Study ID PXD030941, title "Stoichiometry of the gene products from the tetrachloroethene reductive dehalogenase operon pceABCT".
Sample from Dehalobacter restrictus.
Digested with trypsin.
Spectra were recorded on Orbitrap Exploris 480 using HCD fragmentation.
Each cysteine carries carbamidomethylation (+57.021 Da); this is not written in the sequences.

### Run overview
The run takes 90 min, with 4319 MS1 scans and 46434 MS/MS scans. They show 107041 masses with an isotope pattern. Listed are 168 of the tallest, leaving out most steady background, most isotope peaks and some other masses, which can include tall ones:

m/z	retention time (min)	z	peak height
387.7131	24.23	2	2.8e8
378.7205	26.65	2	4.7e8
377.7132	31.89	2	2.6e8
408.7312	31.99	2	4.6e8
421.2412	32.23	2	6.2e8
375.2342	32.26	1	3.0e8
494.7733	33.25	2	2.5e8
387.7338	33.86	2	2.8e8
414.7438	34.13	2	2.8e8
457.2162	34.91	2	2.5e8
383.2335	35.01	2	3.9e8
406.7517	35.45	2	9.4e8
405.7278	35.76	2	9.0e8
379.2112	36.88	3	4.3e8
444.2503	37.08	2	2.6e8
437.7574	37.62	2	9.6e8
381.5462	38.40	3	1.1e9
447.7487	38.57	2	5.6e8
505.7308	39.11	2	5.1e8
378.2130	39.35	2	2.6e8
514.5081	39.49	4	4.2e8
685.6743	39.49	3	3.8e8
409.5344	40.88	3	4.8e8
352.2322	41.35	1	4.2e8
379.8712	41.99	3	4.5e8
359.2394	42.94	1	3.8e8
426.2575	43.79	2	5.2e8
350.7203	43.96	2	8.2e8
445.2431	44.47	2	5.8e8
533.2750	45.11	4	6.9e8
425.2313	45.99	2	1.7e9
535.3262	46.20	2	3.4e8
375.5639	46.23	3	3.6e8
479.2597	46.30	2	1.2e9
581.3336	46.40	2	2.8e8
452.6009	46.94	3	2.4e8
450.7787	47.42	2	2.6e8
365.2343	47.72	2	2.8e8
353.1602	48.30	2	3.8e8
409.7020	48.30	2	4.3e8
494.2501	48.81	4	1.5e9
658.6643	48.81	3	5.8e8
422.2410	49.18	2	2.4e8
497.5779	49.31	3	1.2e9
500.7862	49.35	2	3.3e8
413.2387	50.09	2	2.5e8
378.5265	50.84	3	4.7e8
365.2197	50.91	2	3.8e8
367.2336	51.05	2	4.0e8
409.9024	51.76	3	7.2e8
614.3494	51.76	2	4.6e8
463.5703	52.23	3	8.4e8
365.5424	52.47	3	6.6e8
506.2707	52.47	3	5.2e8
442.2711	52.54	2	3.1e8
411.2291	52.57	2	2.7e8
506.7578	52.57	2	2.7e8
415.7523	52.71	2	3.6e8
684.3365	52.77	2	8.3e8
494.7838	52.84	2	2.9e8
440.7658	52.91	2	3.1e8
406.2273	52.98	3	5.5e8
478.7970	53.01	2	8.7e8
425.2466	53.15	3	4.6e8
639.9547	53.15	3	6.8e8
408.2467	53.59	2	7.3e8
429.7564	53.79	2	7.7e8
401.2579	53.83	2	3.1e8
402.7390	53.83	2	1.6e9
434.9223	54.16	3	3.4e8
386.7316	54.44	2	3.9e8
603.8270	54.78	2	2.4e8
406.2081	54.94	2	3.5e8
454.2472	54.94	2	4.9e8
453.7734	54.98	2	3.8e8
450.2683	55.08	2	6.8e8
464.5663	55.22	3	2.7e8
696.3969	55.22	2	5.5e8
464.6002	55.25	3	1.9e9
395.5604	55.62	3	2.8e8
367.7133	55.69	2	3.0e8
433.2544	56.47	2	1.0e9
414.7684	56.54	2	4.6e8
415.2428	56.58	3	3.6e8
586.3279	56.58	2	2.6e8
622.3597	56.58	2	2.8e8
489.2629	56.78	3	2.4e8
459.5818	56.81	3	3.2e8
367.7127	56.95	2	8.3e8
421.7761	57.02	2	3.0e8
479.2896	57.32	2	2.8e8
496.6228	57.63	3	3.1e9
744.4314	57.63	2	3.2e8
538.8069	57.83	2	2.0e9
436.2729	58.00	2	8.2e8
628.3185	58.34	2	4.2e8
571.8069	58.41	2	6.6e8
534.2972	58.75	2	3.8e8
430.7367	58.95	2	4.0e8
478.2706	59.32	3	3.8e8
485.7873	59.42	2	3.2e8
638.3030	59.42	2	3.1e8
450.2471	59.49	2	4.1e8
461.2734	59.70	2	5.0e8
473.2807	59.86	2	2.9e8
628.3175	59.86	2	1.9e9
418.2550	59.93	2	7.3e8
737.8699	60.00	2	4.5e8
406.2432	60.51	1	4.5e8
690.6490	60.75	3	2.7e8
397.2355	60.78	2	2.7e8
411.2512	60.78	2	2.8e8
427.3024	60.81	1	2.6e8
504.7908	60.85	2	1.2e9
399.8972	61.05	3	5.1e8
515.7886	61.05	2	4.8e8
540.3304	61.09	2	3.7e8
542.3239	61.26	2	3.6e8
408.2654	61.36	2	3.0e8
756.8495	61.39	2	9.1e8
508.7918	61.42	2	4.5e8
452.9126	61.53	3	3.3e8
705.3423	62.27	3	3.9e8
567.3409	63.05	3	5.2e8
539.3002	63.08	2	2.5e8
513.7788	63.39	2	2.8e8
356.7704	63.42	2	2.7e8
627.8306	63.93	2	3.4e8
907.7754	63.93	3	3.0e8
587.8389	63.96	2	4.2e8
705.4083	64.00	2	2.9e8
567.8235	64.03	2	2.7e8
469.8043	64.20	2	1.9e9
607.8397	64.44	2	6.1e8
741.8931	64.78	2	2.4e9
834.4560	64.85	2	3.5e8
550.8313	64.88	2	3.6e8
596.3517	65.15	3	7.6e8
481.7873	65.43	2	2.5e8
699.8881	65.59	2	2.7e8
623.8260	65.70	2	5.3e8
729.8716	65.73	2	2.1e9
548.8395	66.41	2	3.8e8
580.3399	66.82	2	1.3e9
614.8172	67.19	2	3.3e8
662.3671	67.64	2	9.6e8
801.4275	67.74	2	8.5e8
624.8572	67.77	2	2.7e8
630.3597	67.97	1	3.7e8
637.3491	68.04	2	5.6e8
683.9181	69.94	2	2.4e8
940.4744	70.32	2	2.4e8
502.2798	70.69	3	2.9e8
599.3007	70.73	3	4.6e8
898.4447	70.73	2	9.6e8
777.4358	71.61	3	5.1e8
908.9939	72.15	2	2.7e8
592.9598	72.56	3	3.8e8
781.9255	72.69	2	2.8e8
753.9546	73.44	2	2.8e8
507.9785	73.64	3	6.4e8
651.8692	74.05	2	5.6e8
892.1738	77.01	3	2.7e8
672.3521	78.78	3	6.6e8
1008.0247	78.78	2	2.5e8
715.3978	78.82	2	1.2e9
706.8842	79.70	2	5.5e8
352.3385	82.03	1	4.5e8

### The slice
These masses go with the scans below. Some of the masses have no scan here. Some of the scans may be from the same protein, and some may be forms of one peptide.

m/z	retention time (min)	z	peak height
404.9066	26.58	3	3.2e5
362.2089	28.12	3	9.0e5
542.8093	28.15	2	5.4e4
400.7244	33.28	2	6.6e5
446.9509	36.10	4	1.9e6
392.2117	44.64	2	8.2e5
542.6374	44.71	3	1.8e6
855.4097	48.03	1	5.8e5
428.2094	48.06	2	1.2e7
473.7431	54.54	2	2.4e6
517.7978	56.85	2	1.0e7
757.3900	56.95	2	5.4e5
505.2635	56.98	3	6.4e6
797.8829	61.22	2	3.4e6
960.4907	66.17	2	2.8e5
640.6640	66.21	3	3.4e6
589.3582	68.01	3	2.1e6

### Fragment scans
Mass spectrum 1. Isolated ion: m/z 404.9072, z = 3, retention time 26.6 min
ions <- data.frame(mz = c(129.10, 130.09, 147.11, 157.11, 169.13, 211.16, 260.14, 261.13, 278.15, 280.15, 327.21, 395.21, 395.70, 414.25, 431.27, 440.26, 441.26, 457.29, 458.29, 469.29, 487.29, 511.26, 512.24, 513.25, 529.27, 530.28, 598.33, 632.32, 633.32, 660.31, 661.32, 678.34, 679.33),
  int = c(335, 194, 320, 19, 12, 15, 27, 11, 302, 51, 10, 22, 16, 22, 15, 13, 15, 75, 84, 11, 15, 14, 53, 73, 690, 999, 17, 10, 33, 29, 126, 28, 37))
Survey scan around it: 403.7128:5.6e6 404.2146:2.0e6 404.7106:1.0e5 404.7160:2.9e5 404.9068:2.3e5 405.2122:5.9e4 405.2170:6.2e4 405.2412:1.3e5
Assigned peaks:
129.10,y1-H2O
130.09,y1-NH3
147.11,y1
469.29,b4
487.29,y4
598.33,b5
Assignment: RQALEKPDKK, 90%
Protein: 2-succinylbenzoate--CoA ligase (menE, A0A857DJW6)

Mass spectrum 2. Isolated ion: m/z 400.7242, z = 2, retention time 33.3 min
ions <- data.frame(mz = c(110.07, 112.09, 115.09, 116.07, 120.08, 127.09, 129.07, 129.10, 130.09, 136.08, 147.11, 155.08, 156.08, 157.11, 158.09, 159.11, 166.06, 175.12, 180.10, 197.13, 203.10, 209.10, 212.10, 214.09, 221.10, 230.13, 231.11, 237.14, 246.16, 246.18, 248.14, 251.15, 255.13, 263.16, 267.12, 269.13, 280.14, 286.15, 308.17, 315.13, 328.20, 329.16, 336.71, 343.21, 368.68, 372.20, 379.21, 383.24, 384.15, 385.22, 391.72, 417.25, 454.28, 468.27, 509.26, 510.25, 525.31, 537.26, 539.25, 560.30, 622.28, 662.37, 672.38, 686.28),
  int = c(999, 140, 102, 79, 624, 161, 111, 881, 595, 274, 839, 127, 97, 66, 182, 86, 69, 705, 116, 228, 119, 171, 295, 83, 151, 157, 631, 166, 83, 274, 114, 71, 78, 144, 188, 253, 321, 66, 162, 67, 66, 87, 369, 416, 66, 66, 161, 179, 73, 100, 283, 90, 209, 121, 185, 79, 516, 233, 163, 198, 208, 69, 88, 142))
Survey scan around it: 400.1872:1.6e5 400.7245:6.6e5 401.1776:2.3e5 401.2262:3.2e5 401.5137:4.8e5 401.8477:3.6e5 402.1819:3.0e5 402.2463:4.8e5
Assigned peaks:
110.07,imm. H
120.08,imm. F
129.10,y1-H2O
130.09,y1-NH3
147.11,y1
246.18,y2
248.14,a2
263.16,y5++
269.13,b5-H2O++
280.14,int AAH
308.17,int AHV
329.16,b3-H2O
379.21,int AAHV
383.24,y3
391.72,p-H2O++
454.28,y4
525.31,y5
537.26,b5-H2O
672.38,y6
Assignment: QFAAHVK, 98%
Protein: 2-succinylbenzoate--CoA ligase (menE, A0A857DJW6)

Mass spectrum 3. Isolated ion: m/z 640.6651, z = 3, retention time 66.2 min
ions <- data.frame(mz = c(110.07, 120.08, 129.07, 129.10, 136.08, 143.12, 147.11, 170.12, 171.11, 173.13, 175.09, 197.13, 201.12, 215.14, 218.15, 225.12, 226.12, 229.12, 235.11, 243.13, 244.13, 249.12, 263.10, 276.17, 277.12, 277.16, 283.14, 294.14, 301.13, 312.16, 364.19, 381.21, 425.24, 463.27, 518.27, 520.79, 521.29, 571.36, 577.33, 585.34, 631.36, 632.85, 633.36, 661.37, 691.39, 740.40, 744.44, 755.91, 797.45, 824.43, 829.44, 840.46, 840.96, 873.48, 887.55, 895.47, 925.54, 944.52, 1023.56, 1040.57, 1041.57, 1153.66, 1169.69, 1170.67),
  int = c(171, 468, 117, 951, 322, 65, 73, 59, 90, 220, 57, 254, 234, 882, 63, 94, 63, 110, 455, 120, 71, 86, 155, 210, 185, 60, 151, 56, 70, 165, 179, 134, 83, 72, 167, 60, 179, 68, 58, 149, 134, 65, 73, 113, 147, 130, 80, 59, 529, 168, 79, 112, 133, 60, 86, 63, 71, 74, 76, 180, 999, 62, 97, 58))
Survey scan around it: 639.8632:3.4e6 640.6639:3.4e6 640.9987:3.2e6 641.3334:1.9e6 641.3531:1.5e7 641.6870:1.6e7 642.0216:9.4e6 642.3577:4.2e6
Assigned peaks:
120.08,imm. F
235.11,a2
263.10,b2
463.27,y8++
520.79,y9++
571.36,y5
577.33,y10++
632.85,y11-H2O++
633.36,y11-H2O++ M+1
691.39,y12++
755.91,y13++
797.45,y7
829.44,y14++
925.54,y8
1040.57,y9
1153.66,y10
Assignment: DFFEVEIDKPEIVSPR, 99%
Protein: Putative toxin-antitoxin system toxin component, PIN family (GQ588_09060, A0A857DJ79)
Looks chimeric with: EISLYFKPAEILHYAK, 3+, precursor 641.35. Ions: y1 147.11, y2 218.15, b2 243.13, y3 381.21, y4 518.27, y5 631.36, y6 744.44, y7 873.48, y8 944.52, y9 1041.57

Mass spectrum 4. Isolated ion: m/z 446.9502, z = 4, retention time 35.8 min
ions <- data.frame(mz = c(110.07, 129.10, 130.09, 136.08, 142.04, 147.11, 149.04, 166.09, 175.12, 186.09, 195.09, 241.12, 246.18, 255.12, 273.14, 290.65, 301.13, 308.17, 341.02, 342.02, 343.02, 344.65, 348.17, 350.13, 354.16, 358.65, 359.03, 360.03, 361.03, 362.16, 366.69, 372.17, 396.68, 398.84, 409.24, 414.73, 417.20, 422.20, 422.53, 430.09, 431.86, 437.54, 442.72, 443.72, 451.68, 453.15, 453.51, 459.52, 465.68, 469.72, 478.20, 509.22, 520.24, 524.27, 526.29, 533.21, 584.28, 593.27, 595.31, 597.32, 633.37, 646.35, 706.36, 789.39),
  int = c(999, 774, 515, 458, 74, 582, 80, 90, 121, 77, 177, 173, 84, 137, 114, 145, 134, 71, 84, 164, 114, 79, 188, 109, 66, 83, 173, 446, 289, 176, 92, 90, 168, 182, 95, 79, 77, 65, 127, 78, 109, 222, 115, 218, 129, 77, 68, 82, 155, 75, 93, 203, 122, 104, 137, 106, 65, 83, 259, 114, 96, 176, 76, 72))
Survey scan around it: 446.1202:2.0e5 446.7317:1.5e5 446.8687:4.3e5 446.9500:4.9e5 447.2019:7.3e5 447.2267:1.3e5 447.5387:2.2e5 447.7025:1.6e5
Assigned peaks: -
Assignment: no reliable match

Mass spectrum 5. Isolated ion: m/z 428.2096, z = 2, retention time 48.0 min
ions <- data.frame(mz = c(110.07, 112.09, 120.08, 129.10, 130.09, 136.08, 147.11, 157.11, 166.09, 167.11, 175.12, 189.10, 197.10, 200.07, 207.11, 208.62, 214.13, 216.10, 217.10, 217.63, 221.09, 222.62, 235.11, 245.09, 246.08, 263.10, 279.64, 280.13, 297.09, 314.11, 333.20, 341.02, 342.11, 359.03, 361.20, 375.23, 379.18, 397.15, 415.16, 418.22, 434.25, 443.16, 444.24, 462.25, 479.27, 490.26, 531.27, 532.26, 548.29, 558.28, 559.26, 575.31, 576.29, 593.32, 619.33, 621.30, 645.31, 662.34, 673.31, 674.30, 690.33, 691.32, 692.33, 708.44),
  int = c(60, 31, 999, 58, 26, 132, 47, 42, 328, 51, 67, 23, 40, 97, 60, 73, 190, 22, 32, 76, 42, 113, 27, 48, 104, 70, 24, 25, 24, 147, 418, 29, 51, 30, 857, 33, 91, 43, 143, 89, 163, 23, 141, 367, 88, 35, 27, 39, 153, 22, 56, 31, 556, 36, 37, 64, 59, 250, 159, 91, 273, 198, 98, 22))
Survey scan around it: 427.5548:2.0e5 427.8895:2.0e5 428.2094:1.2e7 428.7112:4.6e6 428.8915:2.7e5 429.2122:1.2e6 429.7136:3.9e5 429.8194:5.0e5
Assigned peaks:
112.09,imm. R-NH3
120.08,imm. F
166.09,y1
197.10,b2-NH3
214.13,b2
216.10,int TN
222.62,b4-H2O++
263.10,y2-NH3
279.64,b5-H2O++
280.13,y2
333.20,a3
361.20,b3
434.25,a4
444.24,b4-H2O
462.25,b4
548.29,a5
558.28,b5-H2O
559.26,b5-NH3
576.29,b5
662.34,a6
673.31,b6-NH3
690.33,b6
Assignment: RGFTNNF, 98%
Protein: Large ribosomal subunit protein uL15 (rplO, A0A857DG21)

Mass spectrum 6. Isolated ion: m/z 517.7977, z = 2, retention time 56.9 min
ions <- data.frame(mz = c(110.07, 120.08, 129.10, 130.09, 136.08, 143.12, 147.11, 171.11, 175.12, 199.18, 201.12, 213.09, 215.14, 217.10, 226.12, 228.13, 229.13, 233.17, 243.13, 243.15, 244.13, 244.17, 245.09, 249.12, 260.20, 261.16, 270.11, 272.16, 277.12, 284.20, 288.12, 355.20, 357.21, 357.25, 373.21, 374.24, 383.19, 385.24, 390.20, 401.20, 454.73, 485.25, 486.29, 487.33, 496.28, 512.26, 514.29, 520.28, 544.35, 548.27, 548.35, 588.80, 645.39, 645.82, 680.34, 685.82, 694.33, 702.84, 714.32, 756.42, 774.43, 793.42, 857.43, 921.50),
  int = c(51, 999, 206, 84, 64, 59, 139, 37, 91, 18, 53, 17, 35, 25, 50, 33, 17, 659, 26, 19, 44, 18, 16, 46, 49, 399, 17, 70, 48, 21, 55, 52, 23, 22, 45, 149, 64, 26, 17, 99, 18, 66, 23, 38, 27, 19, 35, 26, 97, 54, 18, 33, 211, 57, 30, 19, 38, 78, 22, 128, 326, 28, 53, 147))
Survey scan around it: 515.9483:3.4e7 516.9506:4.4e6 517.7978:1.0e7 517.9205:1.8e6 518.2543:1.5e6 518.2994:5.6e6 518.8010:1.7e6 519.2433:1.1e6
Assigned peaks:
120.08,imm. F
129.10,y1-H2O
130.09,y1-NH3
143.12,int GL-CO
147.11,y1
171.11,int GL
228.13,int IN
233.17,a2
243.15,b2-H2O
244.13,y2-NH3
244.17,y4++
249.12,int FE-CO
261.16,b2
270.11,int ETG-H2O
272.16,int TGL
277.12,int FE
284.20,int GLI
288.12,int ETG
357.21,y3-NH3
374.24,y3
385.24,int TGLI
390.20,b3
401.20,int ETGL
487.33,y4
520.28,a5
544.35,y5
548.27,b5
645.39,y6
756.42,b7-H2O
774.43,b7
921.50,y8
Assignment: LFETGLINK, 99%
Protein: Large ribosomal subunit protein uL15 (rplO, A0A857DG21)

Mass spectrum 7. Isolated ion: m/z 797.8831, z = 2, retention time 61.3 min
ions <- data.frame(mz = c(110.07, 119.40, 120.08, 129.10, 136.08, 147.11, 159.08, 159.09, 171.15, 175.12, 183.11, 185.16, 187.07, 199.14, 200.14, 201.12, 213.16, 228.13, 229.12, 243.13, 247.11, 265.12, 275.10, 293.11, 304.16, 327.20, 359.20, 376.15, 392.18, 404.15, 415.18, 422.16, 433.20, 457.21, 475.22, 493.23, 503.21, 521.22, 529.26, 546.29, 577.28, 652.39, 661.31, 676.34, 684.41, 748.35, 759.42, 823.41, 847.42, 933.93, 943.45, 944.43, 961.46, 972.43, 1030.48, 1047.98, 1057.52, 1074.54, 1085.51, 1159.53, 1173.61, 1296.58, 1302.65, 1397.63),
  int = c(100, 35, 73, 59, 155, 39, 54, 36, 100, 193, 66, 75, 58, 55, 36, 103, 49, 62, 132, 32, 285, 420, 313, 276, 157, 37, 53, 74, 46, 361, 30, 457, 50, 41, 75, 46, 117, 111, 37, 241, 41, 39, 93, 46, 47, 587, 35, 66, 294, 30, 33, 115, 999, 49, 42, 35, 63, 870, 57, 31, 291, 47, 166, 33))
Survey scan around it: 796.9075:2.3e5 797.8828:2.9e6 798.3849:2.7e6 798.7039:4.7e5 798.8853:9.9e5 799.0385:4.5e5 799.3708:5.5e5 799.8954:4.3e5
Assigned peaks:
136.08,imm. Y
175.12,y1
185.16,int VI-CO
200.14,int IN-CO
201.12,int EV-CO
213.16,int VI
228.13,int IN
229.12,int EV
243.13,int LE
265.12,a2
275.10,b2-H2O
293.11,b2
304.16,y2
327.20,int VIN
392.18,int YEV
404.15,b3-H2O
422.16,b3
433.20,y3
493.23,a4
503.21,b4-H2O
521.22,b4
529.26,y4-NH3
546.29,y4
661.31,y5
748.35,b6
847.42,b7
943.45,y8-H2O
944.43,y8-NH3
961.46,y8
1057.52,y9-NH3
1074.54,y9
1173.61,y10
1302.65,y11
Assignment: EYEVINVSDLEER, 99%
Protein: Large ribosomal subunit protein uL15 (rplO, A0A857DG21)

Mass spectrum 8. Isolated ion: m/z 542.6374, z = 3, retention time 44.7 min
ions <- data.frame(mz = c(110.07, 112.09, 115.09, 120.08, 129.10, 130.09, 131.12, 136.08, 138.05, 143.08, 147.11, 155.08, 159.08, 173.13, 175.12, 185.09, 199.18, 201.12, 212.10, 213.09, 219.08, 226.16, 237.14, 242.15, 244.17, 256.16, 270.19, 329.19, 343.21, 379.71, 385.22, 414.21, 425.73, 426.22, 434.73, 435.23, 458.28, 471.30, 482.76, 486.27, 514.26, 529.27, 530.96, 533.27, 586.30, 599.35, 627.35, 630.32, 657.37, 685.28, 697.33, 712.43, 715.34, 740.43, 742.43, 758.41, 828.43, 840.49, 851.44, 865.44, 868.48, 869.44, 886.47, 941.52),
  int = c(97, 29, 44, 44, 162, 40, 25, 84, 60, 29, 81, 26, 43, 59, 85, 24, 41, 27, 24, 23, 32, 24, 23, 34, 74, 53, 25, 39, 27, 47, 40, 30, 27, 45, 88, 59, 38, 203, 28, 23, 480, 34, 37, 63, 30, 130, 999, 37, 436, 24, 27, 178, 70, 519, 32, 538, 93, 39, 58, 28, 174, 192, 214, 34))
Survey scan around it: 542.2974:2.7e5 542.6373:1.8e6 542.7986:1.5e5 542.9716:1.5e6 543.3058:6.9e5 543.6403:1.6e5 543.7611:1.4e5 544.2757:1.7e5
Assigned peaks:
112.09,imm. R-NH3
120.08,b2-NH3++
129.10,y1-H2O
130.09,y1-NH3
147.11,y1
159.08,int TG
226.16,y2-H2O
242.15,int LQ
244.17,y2
329.19,y6++
379.71,y7++
385.22,b3
414.21,int GEAR
434.73,y8-H2O++
435.23,y8-NH3++
471.30,y4
514.26,b4
599.35,a5
627.35,b5
657.37,y6
712.43,a6
740.43,b6
758.41,y7
840.49,a7
868.48,b7
869.44,y8-NH3
886.47,y8
Assignment: RVEELLQTGEARPK, 99%
Protein: Uncharacterized protein (GQ588_07235, A0A857DJA2)

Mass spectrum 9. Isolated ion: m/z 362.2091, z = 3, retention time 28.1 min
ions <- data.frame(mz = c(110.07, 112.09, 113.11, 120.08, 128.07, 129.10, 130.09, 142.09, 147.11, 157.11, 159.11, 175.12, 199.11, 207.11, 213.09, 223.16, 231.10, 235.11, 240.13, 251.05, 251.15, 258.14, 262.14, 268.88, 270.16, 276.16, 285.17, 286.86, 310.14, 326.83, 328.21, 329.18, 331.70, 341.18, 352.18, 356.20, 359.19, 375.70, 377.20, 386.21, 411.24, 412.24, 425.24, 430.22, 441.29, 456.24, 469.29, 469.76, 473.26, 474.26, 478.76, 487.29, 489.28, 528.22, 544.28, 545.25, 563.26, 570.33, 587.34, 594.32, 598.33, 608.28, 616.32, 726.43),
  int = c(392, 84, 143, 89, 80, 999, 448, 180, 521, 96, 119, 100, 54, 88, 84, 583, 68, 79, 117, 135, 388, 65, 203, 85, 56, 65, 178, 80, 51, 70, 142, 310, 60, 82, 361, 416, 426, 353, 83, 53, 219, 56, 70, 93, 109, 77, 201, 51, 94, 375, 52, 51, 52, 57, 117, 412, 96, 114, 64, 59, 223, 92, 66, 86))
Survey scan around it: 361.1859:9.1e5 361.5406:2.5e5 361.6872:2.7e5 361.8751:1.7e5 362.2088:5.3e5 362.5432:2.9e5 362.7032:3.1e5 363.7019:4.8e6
Compared with scan 1, the neutral mass is about 128.09 Da lighter. Shared peaks include scan 1's b4, b5 and y1. Moved by the same mass: scan 1's y4 to 359.19 (y3 here).
Assigned peaks:
112.09,imm. R-NH3
129.10,y1-H2O
130.09,y1-NH3
147.11,y1
262.14,y2
285.17,b2
328.21,a3
341.18,y3-H2O
356.20,b3
359.19,y3
441.29,a4
456.24,y8-NH3++
469.29,b4
469.76,b8++
487.29,y4
570.33,a5
598.33,b5
616.32,y5
726.43,b6
Assignment: RQALEKPDK, 99%
Protein: 2-succinylbenzoate--CoA ligase (menE, A0A857DJW6)

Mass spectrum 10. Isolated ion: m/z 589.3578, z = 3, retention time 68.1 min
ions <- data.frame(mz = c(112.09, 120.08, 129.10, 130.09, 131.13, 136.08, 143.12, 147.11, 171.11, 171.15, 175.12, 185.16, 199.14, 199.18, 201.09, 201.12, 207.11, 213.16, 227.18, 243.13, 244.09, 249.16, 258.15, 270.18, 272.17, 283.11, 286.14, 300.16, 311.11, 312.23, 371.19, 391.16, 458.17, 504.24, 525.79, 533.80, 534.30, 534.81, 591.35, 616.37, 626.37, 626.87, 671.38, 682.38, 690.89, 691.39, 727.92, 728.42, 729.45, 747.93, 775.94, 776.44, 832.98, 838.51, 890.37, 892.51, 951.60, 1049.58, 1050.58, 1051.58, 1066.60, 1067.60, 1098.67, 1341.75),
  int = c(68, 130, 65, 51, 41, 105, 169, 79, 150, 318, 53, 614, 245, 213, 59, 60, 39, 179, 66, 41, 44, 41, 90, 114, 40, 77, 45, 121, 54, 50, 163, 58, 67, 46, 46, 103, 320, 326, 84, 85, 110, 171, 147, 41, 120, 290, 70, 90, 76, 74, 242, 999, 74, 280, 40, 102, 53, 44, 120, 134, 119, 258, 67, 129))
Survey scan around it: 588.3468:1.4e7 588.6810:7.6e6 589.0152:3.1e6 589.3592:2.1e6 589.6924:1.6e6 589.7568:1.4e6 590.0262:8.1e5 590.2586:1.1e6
Assigned peaks:
112.09,imm. R-NH3
120.08,imm. F
129.10,y1-H2O
130.09,y1-NH3
147.11,y1
171.15,a2
199.14,b2
244.09,int GGE
258.15,y2-H2O
312.23,b3
391.16,int GGEF
591.35,b11++
671.38,y12++
727.92,y13++
728.42,y13++ M+1
838.51,y7
951.60,y8
1098.67,y9
1341.75,y12
Assignment: VVLIGGEFIPRPLVEK, 99%
Protein: 2-succinylbenzoate--CoA ligase (menE, A0A857DJW6)

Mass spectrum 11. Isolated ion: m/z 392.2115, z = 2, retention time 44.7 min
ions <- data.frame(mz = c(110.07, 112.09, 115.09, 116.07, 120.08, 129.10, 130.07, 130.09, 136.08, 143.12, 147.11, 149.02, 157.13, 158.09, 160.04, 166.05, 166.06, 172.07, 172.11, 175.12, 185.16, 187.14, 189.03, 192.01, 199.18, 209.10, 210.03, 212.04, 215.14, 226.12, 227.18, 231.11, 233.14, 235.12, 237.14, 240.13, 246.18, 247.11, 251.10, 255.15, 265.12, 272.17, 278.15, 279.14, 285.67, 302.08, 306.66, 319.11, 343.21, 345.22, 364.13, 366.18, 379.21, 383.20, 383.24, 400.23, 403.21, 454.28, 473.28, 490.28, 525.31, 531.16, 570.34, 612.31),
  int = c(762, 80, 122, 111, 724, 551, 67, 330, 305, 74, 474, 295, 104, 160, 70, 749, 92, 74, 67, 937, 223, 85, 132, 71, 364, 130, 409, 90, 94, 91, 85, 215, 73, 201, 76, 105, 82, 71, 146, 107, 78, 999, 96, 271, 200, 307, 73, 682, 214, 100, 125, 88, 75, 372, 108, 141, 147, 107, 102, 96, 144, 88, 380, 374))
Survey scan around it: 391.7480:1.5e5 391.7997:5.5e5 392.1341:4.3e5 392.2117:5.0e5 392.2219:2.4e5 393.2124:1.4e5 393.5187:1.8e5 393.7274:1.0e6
Compared with scan 2, this peptide measures about 17.03 Da lighter. Recurring here: scan 2's y1, y2, y3, y4 and y5.
Assigned peaks:
110.07,imm. H
120.08,imm. F
129.10,y1-H2O
130.09,y1-NH3
147.11,y1
231.11,a2
246.18,y2
379.21,int AAHV
383.20,p-H2O++
383.24,y3
454.28,y4
525.31,y5
Assignment: (pyro)-QFAAHVK, 80% or another sequence or form, 20%
Protein: 2-succinylbenzoate--CoA ligase (menE, A0A857DJW6), if the peptide is right

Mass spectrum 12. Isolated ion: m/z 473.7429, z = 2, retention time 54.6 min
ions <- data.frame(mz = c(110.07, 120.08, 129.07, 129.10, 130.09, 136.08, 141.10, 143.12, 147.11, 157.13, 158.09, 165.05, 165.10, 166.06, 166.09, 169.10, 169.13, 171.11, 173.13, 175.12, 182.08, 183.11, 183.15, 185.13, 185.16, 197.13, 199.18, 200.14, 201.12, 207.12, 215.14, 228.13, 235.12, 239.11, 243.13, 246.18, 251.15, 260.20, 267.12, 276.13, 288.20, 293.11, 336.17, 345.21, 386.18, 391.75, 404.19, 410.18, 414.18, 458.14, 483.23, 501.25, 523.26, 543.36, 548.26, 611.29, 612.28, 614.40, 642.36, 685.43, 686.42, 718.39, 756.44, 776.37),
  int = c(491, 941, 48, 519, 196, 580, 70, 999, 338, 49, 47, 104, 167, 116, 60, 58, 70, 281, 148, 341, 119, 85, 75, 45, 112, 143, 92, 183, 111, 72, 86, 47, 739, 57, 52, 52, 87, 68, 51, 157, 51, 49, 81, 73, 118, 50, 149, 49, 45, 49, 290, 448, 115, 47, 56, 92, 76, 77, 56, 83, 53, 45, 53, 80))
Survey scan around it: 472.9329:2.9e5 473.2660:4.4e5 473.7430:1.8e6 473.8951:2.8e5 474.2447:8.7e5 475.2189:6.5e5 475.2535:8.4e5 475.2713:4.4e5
Assigned peaks:
110.07,imm. H
120.08,imm. F
143.12,a2
166.09,y1
171.11,b2
336.17,int PHT
386.18,y3-H2O
404.19,y3
483.23,y4-H2O
501.25,y4
611.29,y5-H2O
612.28,y5-NH3
776.37,y6
Assignment: AVFQPHTF, 95%

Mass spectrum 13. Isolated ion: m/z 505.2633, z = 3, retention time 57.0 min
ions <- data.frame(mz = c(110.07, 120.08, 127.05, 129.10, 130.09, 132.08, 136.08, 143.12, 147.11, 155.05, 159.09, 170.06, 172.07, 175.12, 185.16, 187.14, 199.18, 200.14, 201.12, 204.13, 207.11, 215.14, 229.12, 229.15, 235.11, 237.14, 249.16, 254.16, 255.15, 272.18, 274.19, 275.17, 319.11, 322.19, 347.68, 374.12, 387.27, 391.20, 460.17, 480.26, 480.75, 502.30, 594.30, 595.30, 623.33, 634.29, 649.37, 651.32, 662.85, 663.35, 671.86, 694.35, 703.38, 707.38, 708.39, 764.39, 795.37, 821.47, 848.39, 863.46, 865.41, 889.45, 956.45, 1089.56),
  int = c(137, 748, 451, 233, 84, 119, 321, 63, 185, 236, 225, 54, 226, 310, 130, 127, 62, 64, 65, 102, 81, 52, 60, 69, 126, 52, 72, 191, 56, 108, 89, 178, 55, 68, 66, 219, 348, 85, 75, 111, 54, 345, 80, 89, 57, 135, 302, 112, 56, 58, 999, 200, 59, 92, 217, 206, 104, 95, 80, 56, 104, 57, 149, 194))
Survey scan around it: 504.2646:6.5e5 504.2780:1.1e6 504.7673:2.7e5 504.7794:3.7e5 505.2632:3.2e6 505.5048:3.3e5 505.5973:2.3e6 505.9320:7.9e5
Assigned peaks:
120.08,imm. F
155.05,b2-NH3
172.07,b2
175.12,y1
201.12,int EV-CO
229.12,int EV
254.16,int PR
274.19,y2
387.27,y3
480.26,int PRPE
502.30,y4
623.33,y10++
634.29,b6-NH3
649.37,y5
651.32,b6
662.85,y11-H2O++
663.35,y11-NH3++
671.86,y11++
694.35,int PRPEVD
764.39,y6
848.39,b8-NH3
863.46,y7
865.41,b8
1089.56,y9
Assignment: GNPRPEVDFDLVR, 99%
Protein: Uncharacterized protein (GQ588_07235, A0A857DJA2)

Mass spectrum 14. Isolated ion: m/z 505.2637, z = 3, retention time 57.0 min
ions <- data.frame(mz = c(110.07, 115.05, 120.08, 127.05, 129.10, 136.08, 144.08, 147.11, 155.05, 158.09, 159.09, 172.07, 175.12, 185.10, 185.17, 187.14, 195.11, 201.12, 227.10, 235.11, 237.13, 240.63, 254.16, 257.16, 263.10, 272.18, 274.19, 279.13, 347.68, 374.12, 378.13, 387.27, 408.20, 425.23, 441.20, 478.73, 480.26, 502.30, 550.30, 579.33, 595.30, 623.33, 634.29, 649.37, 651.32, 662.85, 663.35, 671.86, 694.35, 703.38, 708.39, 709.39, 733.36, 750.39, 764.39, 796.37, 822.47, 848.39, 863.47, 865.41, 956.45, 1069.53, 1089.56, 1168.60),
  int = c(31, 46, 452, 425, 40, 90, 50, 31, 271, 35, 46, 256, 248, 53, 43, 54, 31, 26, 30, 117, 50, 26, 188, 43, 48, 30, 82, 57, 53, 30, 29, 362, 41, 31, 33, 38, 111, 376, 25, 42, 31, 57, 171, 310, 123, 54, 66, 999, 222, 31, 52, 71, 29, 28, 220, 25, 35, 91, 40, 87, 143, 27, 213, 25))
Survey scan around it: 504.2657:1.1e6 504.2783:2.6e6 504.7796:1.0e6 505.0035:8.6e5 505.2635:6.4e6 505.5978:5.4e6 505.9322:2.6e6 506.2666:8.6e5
The same precursor as scan 13 and at about the same time. Shared peaks include scan 13's y3, y4, y5, y6, y7, y9, y10++ and y11++.
Assigned peaks:
120.08,imm. F
144.08,a2
155.05,b2-NH3
158.09,y1-NH3
172.07,b2
175.12,y1
227.10,int PE
235.11,int DF-CO
254.16,int PR
257.16,y2-NH3
263.10,int DF
274.19,y2
378.13,int DFD
387.27,y3
408.20,b4-NH3
425.23,b4
441.20,int PEVD
480.26,int PRPE
502.30,y4
579.33,int PRPEV
623.33,y10++
634.29,b6-NH3
649.37,y5
651.32,b6
662.85,y11-H2O++
663.35,y11-NH3++
671.86,y11++
694.35,int PRPEVD
733.36,b7-NH3
750.39,b7
764.39,y6
848.39,b8-NH3
863.47,y7
865.41,b8
1089.56,y9
Assignment: GNPRPEVDFDLVR, 99%
Protein: Uncharacterized protein (GQ588_07235, A0A857DJA2)

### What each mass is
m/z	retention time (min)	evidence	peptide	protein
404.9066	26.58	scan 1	RQALEKPDKK	menE
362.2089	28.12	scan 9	RQALEKPDK	menE
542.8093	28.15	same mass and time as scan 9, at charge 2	RQALEKPDK	menE
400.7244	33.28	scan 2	QFAAHVK	menE
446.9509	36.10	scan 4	unlabelled	-
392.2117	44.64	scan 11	(pyro)-QFAAHVK (uncertain)	menE, if the peptide is right
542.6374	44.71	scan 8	RVEELLQTGEARPK	Uncharacterized protein (A0A857DJA2)
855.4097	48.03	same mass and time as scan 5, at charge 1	RGFTNNF	rplO
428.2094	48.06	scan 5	RGFTNNF	rplO
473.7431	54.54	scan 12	AVFQPHTF	-
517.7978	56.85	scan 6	LFETGLINK	rplO
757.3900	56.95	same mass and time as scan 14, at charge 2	GNPRPEVDFDLVR	Uncharacterized protein (A0A857DJA2)
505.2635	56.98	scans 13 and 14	GNPRPEVDFDLVR	Uncharacterized protein (A0A857DJA2)
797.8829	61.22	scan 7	EYEVINVSDLEER	rplO
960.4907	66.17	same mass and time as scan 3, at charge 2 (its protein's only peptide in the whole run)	DFFEVEIDKPEIVSPR	Putative toxin-antitoxin system toxin component, PIN family (A0A857DJ79) (rests on one peptide)
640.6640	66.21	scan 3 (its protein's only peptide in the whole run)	DFFEVEIDKPEIVSPR	Putative toxin-antitoxin system toxin component, PIN family (A0A857DJ79) (rests on one peptide)
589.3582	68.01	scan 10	VVLIGGEFIPRPLVEK	menE

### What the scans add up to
- Scans 1, 2, 9 and 10: 4 peptides of 2-succinylbenzoate--CoA ligase (menE, A0A857DJW6). These scans cover residues 6-15, 176-182 and 265-280 of its 481 residues. Scan 11 may belong here too.
- Scans 5, 6 and 7: 3 peptides of Large ribosomal subunit protein uL15 (rplO, A0A857DG21). These scans cover residues 64-70, 73-85 and 97-105 of its 147 residues.
- Scans 8, 13 and 14: 2 peptides of Uncharacterized protein (GQ588_07235, A0A857DJA2). These scans cover residues 108-133 of its 169 residues.